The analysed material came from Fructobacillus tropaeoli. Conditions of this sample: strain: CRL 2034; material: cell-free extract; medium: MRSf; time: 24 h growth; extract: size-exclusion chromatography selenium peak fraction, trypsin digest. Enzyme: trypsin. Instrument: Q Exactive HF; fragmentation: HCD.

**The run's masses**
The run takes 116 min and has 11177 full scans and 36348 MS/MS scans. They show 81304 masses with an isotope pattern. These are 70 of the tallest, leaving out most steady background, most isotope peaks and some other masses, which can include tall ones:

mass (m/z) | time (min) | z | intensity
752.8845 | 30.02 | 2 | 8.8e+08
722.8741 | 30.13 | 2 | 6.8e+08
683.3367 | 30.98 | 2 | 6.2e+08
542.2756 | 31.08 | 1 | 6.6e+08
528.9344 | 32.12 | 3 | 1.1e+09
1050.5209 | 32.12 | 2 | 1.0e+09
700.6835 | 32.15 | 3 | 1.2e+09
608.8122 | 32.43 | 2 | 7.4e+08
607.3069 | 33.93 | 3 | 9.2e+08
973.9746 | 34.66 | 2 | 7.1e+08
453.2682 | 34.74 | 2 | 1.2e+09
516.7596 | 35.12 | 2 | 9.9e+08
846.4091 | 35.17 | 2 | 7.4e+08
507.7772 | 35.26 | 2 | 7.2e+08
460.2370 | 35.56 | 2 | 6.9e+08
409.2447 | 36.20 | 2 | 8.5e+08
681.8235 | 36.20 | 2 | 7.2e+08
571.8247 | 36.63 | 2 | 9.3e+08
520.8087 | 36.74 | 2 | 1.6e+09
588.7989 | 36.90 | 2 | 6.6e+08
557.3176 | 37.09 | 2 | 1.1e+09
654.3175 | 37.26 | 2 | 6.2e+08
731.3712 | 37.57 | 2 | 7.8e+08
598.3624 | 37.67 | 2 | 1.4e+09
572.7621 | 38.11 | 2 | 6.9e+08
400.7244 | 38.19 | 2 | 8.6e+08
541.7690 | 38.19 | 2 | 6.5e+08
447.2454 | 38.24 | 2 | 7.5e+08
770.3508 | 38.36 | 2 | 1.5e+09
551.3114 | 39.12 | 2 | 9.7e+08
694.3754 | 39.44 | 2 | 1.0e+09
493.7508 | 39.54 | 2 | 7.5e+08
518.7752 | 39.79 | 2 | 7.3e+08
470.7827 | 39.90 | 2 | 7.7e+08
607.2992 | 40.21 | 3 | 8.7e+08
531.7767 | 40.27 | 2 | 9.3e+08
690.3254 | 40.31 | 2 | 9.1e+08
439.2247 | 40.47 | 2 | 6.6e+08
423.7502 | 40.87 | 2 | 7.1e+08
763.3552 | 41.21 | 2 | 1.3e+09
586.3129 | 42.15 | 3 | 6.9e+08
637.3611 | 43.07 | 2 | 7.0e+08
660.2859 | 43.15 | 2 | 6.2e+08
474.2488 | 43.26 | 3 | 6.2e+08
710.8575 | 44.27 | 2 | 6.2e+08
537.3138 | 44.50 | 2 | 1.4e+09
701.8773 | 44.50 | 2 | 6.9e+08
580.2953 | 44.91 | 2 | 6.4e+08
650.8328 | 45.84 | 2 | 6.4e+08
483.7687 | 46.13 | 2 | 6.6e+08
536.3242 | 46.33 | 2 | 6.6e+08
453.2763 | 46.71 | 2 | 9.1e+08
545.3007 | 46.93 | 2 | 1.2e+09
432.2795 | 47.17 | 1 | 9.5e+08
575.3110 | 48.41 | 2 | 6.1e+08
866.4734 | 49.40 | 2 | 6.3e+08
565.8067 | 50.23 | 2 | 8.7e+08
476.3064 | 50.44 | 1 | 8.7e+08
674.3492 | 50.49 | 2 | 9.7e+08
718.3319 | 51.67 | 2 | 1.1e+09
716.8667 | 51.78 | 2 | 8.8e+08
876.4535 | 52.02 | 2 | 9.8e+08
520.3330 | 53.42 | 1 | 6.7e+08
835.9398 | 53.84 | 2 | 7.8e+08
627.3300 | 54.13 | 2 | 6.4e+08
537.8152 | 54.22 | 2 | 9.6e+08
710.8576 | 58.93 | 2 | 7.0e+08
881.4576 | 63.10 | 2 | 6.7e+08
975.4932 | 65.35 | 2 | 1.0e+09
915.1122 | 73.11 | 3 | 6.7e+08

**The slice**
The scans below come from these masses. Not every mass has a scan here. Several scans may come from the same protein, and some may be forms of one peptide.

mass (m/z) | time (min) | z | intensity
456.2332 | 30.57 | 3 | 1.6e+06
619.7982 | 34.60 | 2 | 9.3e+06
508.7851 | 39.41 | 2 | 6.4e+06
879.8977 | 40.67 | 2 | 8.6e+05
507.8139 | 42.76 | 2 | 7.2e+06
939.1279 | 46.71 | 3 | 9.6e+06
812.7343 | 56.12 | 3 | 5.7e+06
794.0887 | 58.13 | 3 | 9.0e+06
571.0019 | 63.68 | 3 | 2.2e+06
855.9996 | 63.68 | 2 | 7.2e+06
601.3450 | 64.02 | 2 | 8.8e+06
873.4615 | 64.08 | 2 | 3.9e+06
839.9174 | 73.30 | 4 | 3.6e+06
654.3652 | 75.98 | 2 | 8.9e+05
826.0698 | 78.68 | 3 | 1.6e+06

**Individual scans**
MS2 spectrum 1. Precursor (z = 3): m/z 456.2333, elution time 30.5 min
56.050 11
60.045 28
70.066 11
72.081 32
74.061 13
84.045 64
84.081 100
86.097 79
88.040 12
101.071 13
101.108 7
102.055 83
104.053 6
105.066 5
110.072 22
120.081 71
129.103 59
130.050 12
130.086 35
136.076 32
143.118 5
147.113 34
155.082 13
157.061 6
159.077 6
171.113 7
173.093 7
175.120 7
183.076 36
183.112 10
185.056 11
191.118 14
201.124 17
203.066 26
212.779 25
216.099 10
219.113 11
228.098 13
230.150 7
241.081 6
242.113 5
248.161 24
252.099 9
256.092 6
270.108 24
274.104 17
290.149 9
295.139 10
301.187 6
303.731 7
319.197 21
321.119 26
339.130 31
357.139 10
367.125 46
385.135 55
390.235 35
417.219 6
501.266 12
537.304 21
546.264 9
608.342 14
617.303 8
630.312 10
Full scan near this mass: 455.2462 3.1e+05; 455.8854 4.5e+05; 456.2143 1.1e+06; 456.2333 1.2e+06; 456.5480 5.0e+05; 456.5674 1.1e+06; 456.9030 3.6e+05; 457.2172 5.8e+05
Fragment annotation:
mz,ion
147.11,y1 +K
74.06,y1++
248.16,y2 +T
319.20,y3 +A
390.24,y4 +A
537.30,y5 +F
608.34,y6 +A
501.27,b5
630.31,b6 +E
129.10,y1-H2O
130.09,y1-NH3
230.15,y2-H2O
301.19,y3-H2O
101.11,a1
256.09,internal-SAD-H2O
274.10,internal-SAD
290.15,internal-AFA
60.05,imm(S)
72.08,imm(V)
84.05,imm(E-H2O)
84.08,imm(K-NH3)
88.04,imm(D)
102.06,imm(E)
120.08,imm(F)
Call: KVSADEEAFAATK
Match confidence: 0.99

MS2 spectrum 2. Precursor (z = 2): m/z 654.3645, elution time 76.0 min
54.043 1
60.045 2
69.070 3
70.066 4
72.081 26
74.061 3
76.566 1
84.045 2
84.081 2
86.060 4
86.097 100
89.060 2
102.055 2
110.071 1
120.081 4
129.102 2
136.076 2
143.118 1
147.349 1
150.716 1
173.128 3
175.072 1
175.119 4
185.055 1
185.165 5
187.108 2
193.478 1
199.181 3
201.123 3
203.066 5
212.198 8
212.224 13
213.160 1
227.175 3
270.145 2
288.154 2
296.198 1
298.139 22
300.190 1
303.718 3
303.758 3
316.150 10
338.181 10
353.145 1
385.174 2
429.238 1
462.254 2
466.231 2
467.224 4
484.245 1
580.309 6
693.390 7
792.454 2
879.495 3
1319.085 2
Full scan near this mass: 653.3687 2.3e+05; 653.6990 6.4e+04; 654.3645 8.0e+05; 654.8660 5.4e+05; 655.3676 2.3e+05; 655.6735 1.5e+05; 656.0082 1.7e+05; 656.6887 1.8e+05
Fragment annotation:
mz,ion
175.12,y1 +R
338.18,y2 +Y
467.22,y3 +E
580.31,y4 +L
693.39,y5 +I
792.45,y6 +V
879.50,y7 +S
203.07,b2 +DS
316.15,b3 +I
429.24,b4 +L
185.06,b2-H2O
298.14,b3-H2O
175.07,a2
288.15,a3
173.13,internal-SI-CO
185.17,internal-VI-CO
187.11,internal-SV
199.18,internal-IL-CO
201.12,internal-SI
213.16,internal-VI
227.18,internal-IL
300.19,internal-LSV
60.05,imm(S)
72.08,imm(V)
84.05,imm(E-H2O)
86.10,imm(L/I)
102.06,imm(E)
136.08,imm(Y)
Call: DSILSVILEYR
Match confidence: 0.99

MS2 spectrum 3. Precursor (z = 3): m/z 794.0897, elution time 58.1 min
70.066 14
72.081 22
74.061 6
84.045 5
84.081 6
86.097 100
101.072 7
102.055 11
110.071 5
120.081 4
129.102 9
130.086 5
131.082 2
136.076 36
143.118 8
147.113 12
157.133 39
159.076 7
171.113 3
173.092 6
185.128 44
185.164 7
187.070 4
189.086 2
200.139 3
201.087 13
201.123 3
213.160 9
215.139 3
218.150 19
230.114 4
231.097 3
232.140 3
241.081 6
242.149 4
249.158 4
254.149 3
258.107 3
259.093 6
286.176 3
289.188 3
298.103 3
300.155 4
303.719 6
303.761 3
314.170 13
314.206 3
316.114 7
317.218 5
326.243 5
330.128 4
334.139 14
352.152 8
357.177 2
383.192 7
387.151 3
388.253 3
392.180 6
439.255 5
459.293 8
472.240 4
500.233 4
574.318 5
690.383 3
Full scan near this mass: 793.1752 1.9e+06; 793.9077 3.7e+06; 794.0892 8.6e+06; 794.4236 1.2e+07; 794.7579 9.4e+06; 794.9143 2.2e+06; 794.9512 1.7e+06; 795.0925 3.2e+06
Fragment annotation:
mz,ion
147.11,y1 +K
74.06,y1++
218.15,y2 +A
317.22,y3 +V
388.25,y4 +A
459.29,y5 +A
574.32,y6 +D
185.13,b2 +LA
314.17,b3 +E
500.23,b5 +EG
129.10,y1-H2O
130.09,y1-NH3
200.14,y2-H2O
201.12,y2-NH3
157.13,a2
286.18,a3
472.24,a5
131.08,internal-AS-CO
143.12,internal-GI-CO
159.08,internal-AS
171.11,internal-GI
173.09,internal-AE-CO
187.07,internal-EG
201.09,internal-AE
231.10,internal-EE-CO
241.08,internal-EE-H2O
242.15,internal-LQ
258.11,internal-DAA
259.09,internal-EE
298.10,internal-EEG-H2O
300.16,internal-EGI
316.11,internal-EEG
330.13,internal-AEE
357.18,internal-EGIG
387.15,internal-AEEG
439.26,internal-PLID
70.07,imm(P)
72.08,imm(V)
84.05,imm(E-H2O)
84.08,imm(K-NH3)
86.10,imm(L/I)
101.07,imm(Q)
102.06,imm(E)
110.07,imm(H)
136.08,imm(Y)
Call: LAEEGIGASLQHYNPLIDAAVAK
Match confidence: 0.90

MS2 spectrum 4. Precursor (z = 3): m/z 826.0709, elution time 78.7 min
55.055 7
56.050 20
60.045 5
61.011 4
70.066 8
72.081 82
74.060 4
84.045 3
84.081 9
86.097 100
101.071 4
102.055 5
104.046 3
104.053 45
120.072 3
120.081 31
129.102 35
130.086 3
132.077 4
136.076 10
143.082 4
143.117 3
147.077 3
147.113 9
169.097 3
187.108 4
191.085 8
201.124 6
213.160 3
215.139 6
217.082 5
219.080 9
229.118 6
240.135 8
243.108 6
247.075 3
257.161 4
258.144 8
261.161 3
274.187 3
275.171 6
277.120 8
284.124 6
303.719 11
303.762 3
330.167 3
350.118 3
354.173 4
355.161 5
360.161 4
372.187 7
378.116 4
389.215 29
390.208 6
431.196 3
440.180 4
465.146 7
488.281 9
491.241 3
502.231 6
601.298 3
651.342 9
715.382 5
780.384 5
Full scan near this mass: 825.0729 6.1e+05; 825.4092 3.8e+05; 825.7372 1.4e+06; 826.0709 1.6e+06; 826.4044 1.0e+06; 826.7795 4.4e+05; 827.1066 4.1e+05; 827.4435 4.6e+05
Fragment annotation:
mz,ion
147.11,y1 +K
74.06,y1++
275.17,y2 +Q
389.22,y3 +N
488.28,y4 +V
651.34,y5 +Y
780.38,y6 +E
129.10,y1-H2O
130.09,y1-NH3
257.16,y2-H2O
258.14,y2-NH3
372.19,y3-NH3
102.06,a1
215.14,a2
169.10,internal-VS-H2O
187.11,internal-VS
191.09,internal-SM-CO
201.12,internal-DL-CO
219.08,internal-SM
229.12,internal-DL
243.11,internal-NQ
247.08,internal-MD
261.16,internal-LF
277.12,internal-FE
284.12,internal-PDA
350.12,internal-SMM
378.12,internal-MMD
440.18,internal-FEY
465.15,internal-SMMD
502.23,internal-PDAFA
601.30,internal-PDAFAV
60.05,imm(S)
70.07,imm(P)
72.08,imm(V)
84.05,imm(E-H2O)
84.08,imm(K-NH3)
86.10,imm(L/I)
101.07,imm(Q)
104.05,imm(M)
120.08,imm(F)
136.08,imm(Y)
Call: ELKPDAFAVSMMDLFEYVNQK at M+1
Match confidence: 0.75

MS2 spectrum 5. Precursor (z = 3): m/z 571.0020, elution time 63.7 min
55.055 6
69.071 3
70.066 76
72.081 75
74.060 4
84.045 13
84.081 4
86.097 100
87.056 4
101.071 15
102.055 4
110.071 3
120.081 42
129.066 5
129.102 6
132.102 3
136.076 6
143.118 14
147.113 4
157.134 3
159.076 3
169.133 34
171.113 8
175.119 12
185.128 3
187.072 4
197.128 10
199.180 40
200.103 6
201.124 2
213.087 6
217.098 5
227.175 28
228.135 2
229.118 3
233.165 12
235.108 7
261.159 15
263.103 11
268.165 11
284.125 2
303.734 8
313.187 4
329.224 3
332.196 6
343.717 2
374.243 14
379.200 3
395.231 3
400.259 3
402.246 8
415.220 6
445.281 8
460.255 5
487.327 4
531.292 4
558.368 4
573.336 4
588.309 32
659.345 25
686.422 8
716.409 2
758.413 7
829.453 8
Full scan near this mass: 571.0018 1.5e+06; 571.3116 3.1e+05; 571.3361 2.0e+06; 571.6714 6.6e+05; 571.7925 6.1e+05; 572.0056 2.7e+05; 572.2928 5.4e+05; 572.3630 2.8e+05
Fragment annotation:
mz,ion
175.12,y1 +R
402.25,y3 +NL
531.29,y4 +E
588.31,y5 +G
659.35,y6 +A
758.41,y7 +V
829.45,y8 +A
227.18,b2 +IL
374.24,b3 +F
487.33,b4 +L
558.37,b5 +A
686.42,b6 +Q
199.18,a2
129.07,internal-AG
143.12,internal-VA-CO
157.13,internal-LA-CO
159.08,internal-GE-CO
169.13,internal-PV-CO
171.11,internal-VA
185.13,internal-LA
187.07,internal-GE
197.13,internal-PV
200.10,internal-AQ
228.14,internal-NL
233.17,internal-LF-CO
261.16,internal-LF
268.17,internal-PVA
313.19,internal-LAQ
332.20,internal-FLA
445.28,internal-LFLA
460.26,internal-FLAQ
70.07,imm(P)
72.08,imm(V)
84.05,imm(E-H2O)
86.10,imm(L/I)
87.06,imm(N)
101.07,imm(Q)
102.06,imm(E)
120.08,imm(F)
Call: ILFLAQPVAVAGENLR
Match confidence: 0.99

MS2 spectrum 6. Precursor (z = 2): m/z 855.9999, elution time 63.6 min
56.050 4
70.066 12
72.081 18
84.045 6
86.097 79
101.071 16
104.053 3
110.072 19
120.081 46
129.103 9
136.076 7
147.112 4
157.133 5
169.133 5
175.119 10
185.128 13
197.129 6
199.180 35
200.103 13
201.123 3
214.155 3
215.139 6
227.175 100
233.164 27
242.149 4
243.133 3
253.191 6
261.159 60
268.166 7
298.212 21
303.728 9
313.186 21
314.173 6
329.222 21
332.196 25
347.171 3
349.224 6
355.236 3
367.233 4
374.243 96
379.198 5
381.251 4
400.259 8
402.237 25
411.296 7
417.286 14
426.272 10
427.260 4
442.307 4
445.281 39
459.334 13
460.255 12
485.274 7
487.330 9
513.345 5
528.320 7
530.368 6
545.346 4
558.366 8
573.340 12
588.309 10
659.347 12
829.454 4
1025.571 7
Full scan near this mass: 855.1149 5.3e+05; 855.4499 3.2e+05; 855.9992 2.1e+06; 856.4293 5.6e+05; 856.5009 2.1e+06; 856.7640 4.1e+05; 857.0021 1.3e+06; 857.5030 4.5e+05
Same neutral mass as scan 5, at another charge and at about the same time. Recurring here: that scan's b2, b3, b4, b5, y1, y5, y6 and y8.
Fragment annotation:
mz,ion
175.12,y1 +R
588.31,y5
659.35,y6 +A
829.45,y8 +AV
1025.57,y10 +PV
227.18,b2 +IL
374.24,b3 +F
487.33,b4 +L
558.37,b5 +A
199.18,a2
459.33,a4
530.37,a5
157.13,internal-LA-CO
169.13,internal-PV-CO
185.13,internal-LA
197.13,internal-PV
200.10,internal-AQ
233.16,internal-LF-CO
242.15,internal-AVA
261.16,internal-LF
268.17,internal-PVA
313.19,internal-LAQ
332.20,internal-FLA
367.23,internal-PVAV
445.28,internal-LFLA
460.26,internal-FLAQ
70.07,imm(P)
72.08,imm(V)
84.05,imm(E-H2O)
86.10,imm(L/I)
101.07,imm(Q)
120.08,imm(F)
Call: ILFLAQPVAVAGENLR
Match confidence: 0.99

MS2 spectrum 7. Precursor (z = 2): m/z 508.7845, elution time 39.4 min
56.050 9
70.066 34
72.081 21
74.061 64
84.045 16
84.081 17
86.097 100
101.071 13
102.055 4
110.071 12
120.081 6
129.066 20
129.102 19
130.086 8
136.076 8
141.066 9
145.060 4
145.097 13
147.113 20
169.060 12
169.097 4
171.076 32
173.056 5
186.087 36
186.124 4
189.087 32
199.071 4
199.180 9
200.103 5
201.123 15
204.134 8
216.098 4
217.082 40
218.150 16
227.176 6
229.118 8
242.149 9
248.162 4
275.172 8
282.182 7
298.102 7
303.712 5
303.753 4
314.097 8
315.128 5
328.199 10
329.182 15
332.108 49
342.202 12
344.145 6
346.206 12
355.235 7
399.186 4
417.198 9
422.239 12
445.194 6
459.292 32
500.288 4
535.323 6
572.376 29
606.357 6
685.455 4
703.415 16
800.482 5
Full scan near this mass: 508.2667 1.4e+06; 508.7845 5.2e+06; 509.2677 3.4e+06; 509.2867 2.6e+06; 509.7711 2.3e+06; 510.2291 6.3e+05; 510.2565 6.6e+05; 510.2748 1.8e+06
Fragment annotation:
mz,ion
147.11,y1 +K
218.15,y2 +A
346.21,y3 +Q
459.29,y4 +L
572.38,y5 +I
685.46,y6 +I
800.48,y7 +D
217.08,b2 +TD
332.11,b3 +D
445.19,b4 +I
129.10,y1-H2O
130.09,y1-NH3
201.12,y2-NH3
328.20,y3-H2O
329.18,y3-NH3
199.07,b2-H2O
314.10,b3-H2O
74.06,a1
189.09,a2
417.20,a4
199.18,internal-II-CO
200.10,internal-QA
227.18,internal-II
229.12,internal-DI
242.15,internal-LQ
342.20,internal-DII
344.15,internal-DDI
355.24,internal-ILQ
84.05,imm(Q-NH3)
84.08,imm(K-NH3)
86.10,imm(L/I)
101.07,imm(Q)
Call: TDDIILQAK
Match confidence: 0.99
Apparently also in the isolation window: ANEPALFAGK [z=2] - b2 186.09, y2 204.13, y3 275.17, b3 315.13, y4 422.24, y5 535.32, y6 606.36, y7 703.42

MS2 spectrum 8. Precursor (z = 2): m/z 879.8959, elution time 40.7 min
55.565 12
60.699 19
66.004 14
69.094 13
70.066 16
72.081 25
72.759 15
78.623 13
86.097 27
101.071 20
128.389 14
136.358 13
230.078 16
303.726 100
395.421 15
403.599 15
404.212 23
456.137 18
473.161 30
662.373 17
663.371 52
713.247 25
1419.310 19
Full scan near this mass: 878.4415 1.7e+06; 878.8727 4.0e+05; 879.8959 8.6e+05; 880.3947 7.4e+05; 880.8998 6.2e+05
Fragment annotation:
mz,ion
230.08,b2 +ND
473.16,b4 +QD
456.14,b4-NH3
72.08,imm(V)
101.07,imm(Q)
Call: NDQDVQDFWQAHQK
Match confidence: 0.60

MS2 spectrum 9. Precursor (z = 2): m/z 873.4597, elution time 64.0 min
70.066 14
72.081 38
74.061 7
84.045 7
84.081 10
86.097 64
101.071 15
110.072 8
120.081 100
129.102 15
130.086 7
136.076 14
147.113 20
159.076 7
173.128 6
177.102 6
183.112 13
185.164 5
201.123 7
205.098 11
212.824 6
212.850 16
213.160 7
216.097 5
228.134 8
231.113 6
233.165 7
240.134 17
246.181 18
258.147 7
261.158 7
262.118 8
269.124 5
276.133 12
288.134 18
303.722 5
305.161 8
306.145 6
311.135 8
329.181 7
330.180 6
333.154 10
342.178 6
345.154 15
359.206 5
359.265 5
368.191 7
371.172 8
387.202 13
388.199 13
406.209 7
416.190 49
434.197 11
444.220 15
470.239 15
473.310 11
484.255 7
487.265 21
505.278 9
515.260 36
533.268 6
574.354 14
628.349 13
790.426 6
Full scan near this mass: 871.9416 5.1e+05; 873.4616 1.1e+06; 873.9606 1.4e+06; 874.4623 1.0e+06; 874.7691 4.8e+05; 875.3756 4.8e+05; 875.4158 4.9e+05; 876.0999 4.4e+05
Fragment annotation:
mz,ion
147.11,y1 +K
246.18,y2 +V
359.27,y3 +I
473.31,y4 +N
574.35,y5 +T
790.43,y7 +TD
276.13,b3 +AGF
333.15,b4 +G
434.20,b5 +T
533.27,b6 +V
129.10,y1-H2O
130.09,y1-NH3
416.19,b5-H2O
515.26,b6-H2O
628.35,b7-H2O
101.07,a2
305.16,a4
406.21,a5
505.28,a6
159.08,internal-GT
173.13,internal-TV-CO
177.10,internal-GF-CO
183.11,internal-TV-H2O
185.16,internal-VL-CO
201.12,internal-TV
205.10,internal-GF
213.16,internal-VL
216.10,internal-TN
228.13,internal-NI
233.17,internal-LF-CO
261.16,internal-LF
262.12,internal-GFG
288.13,internal-FGT-H2O
306.15,internal-FGT
329.18,internal-TNI
72.08,imm(V)
74.06,imm(T)
84.08,imm(K-NH3)
86.10,imm(L/I)
120.08,imm(F)
136.08,imm(Y)
Call: AGFGTVLFYTDTNIVK
Match confidence: 0.99

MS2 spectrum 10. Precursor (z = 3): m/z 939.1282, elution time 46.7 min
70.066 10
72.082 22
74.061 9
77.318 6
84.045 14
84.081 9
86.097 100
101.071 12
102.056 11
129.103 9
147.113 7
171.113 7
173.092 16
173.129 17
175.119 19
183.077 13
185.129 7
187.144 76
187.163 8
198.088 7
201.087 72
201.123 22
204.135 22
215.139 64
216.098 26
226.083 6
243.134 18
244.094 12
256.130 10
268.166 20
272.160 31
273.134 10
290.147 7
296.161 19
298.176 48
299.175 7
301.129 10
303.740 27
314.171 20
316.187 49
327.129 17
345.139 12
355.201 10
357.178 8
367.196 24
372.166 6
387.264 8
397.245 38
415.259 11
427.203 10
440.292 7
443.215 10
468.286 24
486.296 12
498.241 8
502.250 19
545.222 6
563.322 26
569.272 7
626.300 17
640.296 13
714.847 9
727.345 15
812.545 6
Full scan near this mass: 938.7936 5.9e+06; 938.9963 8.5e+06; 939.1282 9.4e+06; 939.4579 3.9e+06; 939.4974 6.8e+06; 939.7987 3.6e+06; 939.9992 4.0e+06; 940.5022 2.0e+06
Fragment annotation:
mz,ion
175.12,y1 +R
290.15,y2 +D
427.20,y3 +H
498.24,y4 +A
569.27,y5 +A
626.30,y6 +G
727.35,y7 +T
201.09,b2 +EA
314.17,b3 +I
443.22,b4 +E
183.08,b2-H2O
296.16,b3-H2O
640.30,b6-H2O
102.06,a1
173.09,a2
256.13,internal-PSA
272.16,internal-LTG
327.13,internal-ENT-H2O
345.14,internal-ENT
357.18,internal-IEN
70.07,imm(P)
72.08,imm(V)
74.06,imm(T)
84.05,imm(E-H2O)
86.10,imm(L/I)
101.07,imm(Q)
Call: EAIENTPSAFNSQSTQAVVLTGAAHDR at M+1
Match confidence: 0.90

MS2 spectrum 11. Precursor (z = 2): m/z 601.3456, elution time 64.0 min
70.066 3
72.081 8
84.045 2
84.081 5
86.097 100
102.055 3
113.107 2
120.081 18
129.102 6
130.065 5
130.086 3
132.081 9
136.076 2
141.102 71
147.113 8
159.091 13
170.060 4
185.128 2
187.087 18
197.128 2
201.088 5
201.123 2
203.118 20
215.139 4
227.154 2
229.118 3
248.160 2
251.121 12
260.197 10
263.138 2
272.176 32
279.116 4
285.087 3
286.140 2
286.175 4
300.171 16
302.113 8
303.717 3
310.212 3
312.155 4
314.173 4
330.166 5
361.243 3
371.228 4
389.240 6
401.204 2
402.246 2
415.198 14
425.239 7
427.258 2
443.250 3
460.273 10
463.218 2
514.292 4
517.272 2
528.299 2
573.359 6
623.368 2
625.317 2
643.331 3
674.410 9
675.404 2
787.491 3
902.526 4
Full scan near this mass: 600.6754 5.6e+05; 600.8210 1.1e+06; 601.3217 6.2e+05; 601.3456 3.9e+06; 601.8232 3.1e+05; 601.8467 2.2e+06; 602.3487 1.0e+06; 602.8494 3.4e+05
Fragment annotation:
mz,ion
147.11,y1 +K
260.20,y2 +L
389.24,y3 +E
460.27,y4 +A
573.36,y5 +L
674.41,y6 +T
787.49,y7 +I
902.53,y8 +D
300.17,b2 +LW
415.20,b3 +D
129.10,y1-H2O
130.09,y1-NH3
371.23,y3-H2O
443.25,y4-NH3
272.18,a2
185.13,internal-LA
197.13,internal-IT-H2O
201.09,internal-AE
201.12,internal-DI-CO
215.14,internal-IT
229.12,internal-DI
286.18,internal-TLA
302.11,internal-WD
312.16,internal-DIT-H2O
314.17,internal-LAE
330.17,internal-DIT
427.26,internal-LAEL
84.05,imm(E-H2O)
84.08,imm(K-NH3)
86.10,imm(L/I)
102.06,imm(E)
159.09,imm(W)
Call: LWDITLAELK
Match confidence: 0.99

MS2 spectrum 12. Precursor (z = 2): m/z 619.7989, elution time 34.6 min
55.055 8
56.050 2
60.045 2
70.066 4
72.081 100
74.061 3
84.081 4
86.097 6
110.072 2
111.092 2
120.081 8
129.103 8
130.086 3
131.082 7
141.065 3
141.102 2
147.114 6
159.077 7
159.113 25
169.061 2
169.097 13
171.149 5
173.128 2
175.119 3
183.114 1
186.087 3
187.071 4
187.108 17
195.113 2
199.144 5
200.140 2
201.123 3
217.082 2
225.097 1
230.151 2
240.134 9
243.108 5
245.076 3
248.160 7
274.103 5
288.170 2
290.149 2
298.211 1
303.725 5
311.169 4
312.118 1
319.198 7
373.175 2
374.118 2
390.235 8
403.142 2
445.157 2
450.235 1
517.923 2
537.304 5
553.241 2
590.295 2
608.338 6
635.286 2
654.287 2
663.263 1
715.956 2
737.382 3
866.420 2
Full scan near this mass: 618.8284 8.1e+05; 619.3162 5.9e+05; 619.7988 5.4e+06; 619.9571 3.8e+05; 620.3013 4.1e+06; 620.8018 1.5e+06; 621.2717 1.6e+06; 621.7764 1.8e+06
Relative to scan 1, the neutral mass is about 128.09 Da lighter. The peaks in common include scan 1's y1, y2, y3, y4, y5 and y6. Shifted by that mass: scan 1's b5 to 373.18 (b4 here).
Fragment annotation:
mz,ion
147.11,y1 +K
248.16,y2 +T
319.20,y3 +A
390.24,y4 +A
537.30,y5 +F
608.34,y6 +A
737.38,y7 +E
866.42,y8 +E
187.11,b2 +VS
373.18,b4 +AD
129.10,y1-H2O
130.09,y1-NH3
169.10,b2-H2O
240.13,b3-H2O
159.11,a2
230.15,a3
131.08,internal-SA-CO
141.07,internal-SA-H2O
159.08,internal-SA
187.07,internal-AD
217.08,internal-DE-CO
245.08,internal-DE
274.10,internal-SAD
290.15,internal-AFA
374.12,internal-DEE
445.16,internal-ADEE
60.05,imm(S)
72.08,imm(V)
74.06,imm(T)
84.08,imm(K-NH3)
120.08,imm(F)
Call: VSADEEAFAATK
Match confidence: 0.99

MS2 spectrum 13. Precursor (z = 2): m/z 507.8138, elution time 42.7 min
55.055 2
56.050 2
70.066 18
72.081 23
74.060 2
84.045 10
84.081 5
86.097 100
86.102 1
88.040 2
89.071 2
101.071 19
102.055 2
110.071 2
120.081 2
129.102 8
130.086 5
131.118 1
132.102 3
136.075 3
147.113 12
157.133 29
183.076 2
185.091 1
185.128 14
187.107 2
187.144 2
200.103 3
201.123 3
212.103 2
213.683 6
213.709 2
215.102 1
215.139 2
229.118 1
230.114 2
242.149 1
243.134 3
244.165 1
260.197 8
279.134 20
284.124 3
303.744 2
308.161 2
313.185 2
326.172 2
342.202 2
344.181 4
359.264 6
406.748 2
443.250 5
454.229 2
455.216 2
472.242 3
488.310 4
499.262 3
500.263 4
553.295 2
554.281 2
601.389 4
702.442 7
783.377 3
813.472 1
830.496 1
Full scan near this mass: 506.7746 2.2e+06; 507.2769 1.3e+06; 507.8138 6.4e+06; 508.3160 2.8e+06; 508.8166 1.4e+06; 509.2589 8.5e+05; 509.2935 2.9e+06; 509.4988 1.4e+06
Fragment annotation:
mz,ion
147.11,y1 +K
260.20,y2 +I
359.26,y3 +V
488.31,y4 +E
601.39,y5 +L
702.44,y6 +T
830.50,y7 +Q
185.13,b2 +LA
313.19,b3 +Q
129.10,y1-H2O
130.09,y1-NH3
813.47,y7-NH3
406.75,y7-H2O++
157.13,a2
187.14,internal-TL-CO
200.10,internal-AQ
201.12,internal-EV-CO
212.10,internal-QT-H2O
215.14,internal-TL
229.12,internal-EV
230.11,internal-QT
243.13,internal-LE
326.17,internal-TLE-H2O
342.20,internal-LEV
344.18,internal-TLE
443.25,internal-TLEV
472.24,internal-QTLE
72.08,imm(V)
74.06,imm(T)
84.05,imm(E-H2O)
84.08,imm(K-NH3)
86.10,imm(L/I)
101.07,imm(Q)
102.06,imm(E)
Call: LAQTLEVIK
Match confidence: 0.99

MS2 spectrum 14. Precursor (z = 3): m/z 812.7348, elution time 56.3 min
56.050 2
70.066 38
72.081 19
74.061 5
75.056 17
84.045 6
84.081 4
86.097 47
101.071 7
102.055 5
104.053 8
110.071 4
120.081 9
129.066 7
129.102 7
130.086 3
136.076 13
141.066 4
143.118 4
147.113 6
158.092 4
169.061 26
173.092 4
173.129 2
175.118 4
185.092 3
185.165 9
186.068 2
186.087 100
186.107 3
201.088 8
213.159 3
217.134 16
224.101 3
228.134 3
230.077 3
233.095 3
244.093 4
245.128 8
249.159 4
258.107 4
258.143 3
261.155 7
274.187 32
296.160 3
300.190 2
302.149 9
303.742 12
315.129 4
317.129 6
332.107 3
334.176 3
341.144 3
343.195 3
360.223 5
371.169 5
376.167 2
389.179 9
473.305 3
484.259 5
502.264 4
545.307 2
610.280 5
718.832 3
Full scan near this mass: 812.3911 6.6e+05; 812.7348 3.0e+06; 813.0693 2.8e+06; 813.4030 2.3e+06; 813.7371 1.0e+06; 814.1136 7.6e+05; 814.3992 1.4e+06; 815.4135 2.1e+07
Fragment annotation: no ion series assigned
Call: unknown

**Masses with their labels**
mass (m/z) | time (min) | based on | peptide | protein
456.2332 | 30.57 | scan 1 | KVSADEEAFAATK | Fatty acid repression mutant protein (Predicted oxidoreductase) (FMR2) (A0A3F3H4A5)
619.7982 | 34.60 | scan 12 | VSADEEAFAATK | Fatty acid repression mutant protein (Predicted oxidoreductase) (FMR2) (A0A3F3H4A5)
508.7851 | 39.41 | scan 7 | TDDIILQAK | DNA replication protein DnaC (DnaC) (A0ABM9MZ75)
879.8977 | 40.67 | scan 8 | NDQDVQDFWQAHQK (uncertain) | DNA replication protein DnaC (DnaC) (A0ABM9MZ75), if the peptide is right
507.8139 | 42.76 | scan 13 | LAQTLEVIK | DNA replication protein DnaC (DnaC) (A0ABM9MZ75)
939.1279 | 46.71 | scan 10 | EAIENTPSAFNSQSTQAVVLTGAAHDR at M+1 | Fatty acid repression mutant protein (Predicted oxidoreductase) (FMR2) (A0A3F3H4A5)
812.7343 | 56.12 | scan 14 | no label | -
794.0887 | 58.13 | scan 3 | LAEEGIGASLQHYNPLIDAAVAK | Fatty acid repression mutant protein (Predicted oxidoreductase) (FMR2) (A0A3F3H4A5)
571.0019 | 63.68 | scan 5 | ILFLAQPVAVAGENLR | DNA replication protein DnaC (DnaC) (A0ABM9MZ75)
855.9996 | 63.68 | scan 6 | ILFLAQPVAVAGENLR | DNA replication protein DnaC (DnaC) (A0ABM9MZ75)
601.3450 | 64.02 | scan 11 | LWDITLAELK | Fatty acid repression mutant protein (Predicted oxidoreductase) (FMR2) (A0A3F3H4A5)
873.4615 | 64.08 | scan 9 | AGFGTVLFYTDTNIVK | Fatty acid repression mutant protein (Predicted oxidoreductase) (FMR2) (A0A3F3H4A5)
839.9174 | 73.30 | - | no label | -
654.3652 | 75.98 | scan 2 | DSILSVILEYR | DNA replication protein DnaC (DnaC) (A0ABM9MZ75)
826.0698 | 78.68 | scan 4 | ELKPDAFAVSMMDLFEYVNQK at M+1 (uncertain) | DNA replication protein DnaC (DnaC) (A0ABM9MZ75), if the peptide is right

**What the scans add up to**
- Scans 1, 3, 9, 10, 11 and 12: 6 peptides of Fatty acid repression mutant protein (Predicted oxidoreductase) (FMR2) (FTRO_0070280, A0A3F3H4A5). These scans cover residues 34-83, 92-107 and 139-161 of its 201 residues.
- Scans 2, 5, 6, 7 and 13: 4 peptides of DNA replication protein DnaC (DnaC) (R53137_KAKDMLNK_01291, A0ABM9MZ75). These scans cover residues 23-31, 220-228, 249-259 and 300-315 of its 318 residues. Scans 4 and 8 may belong here too.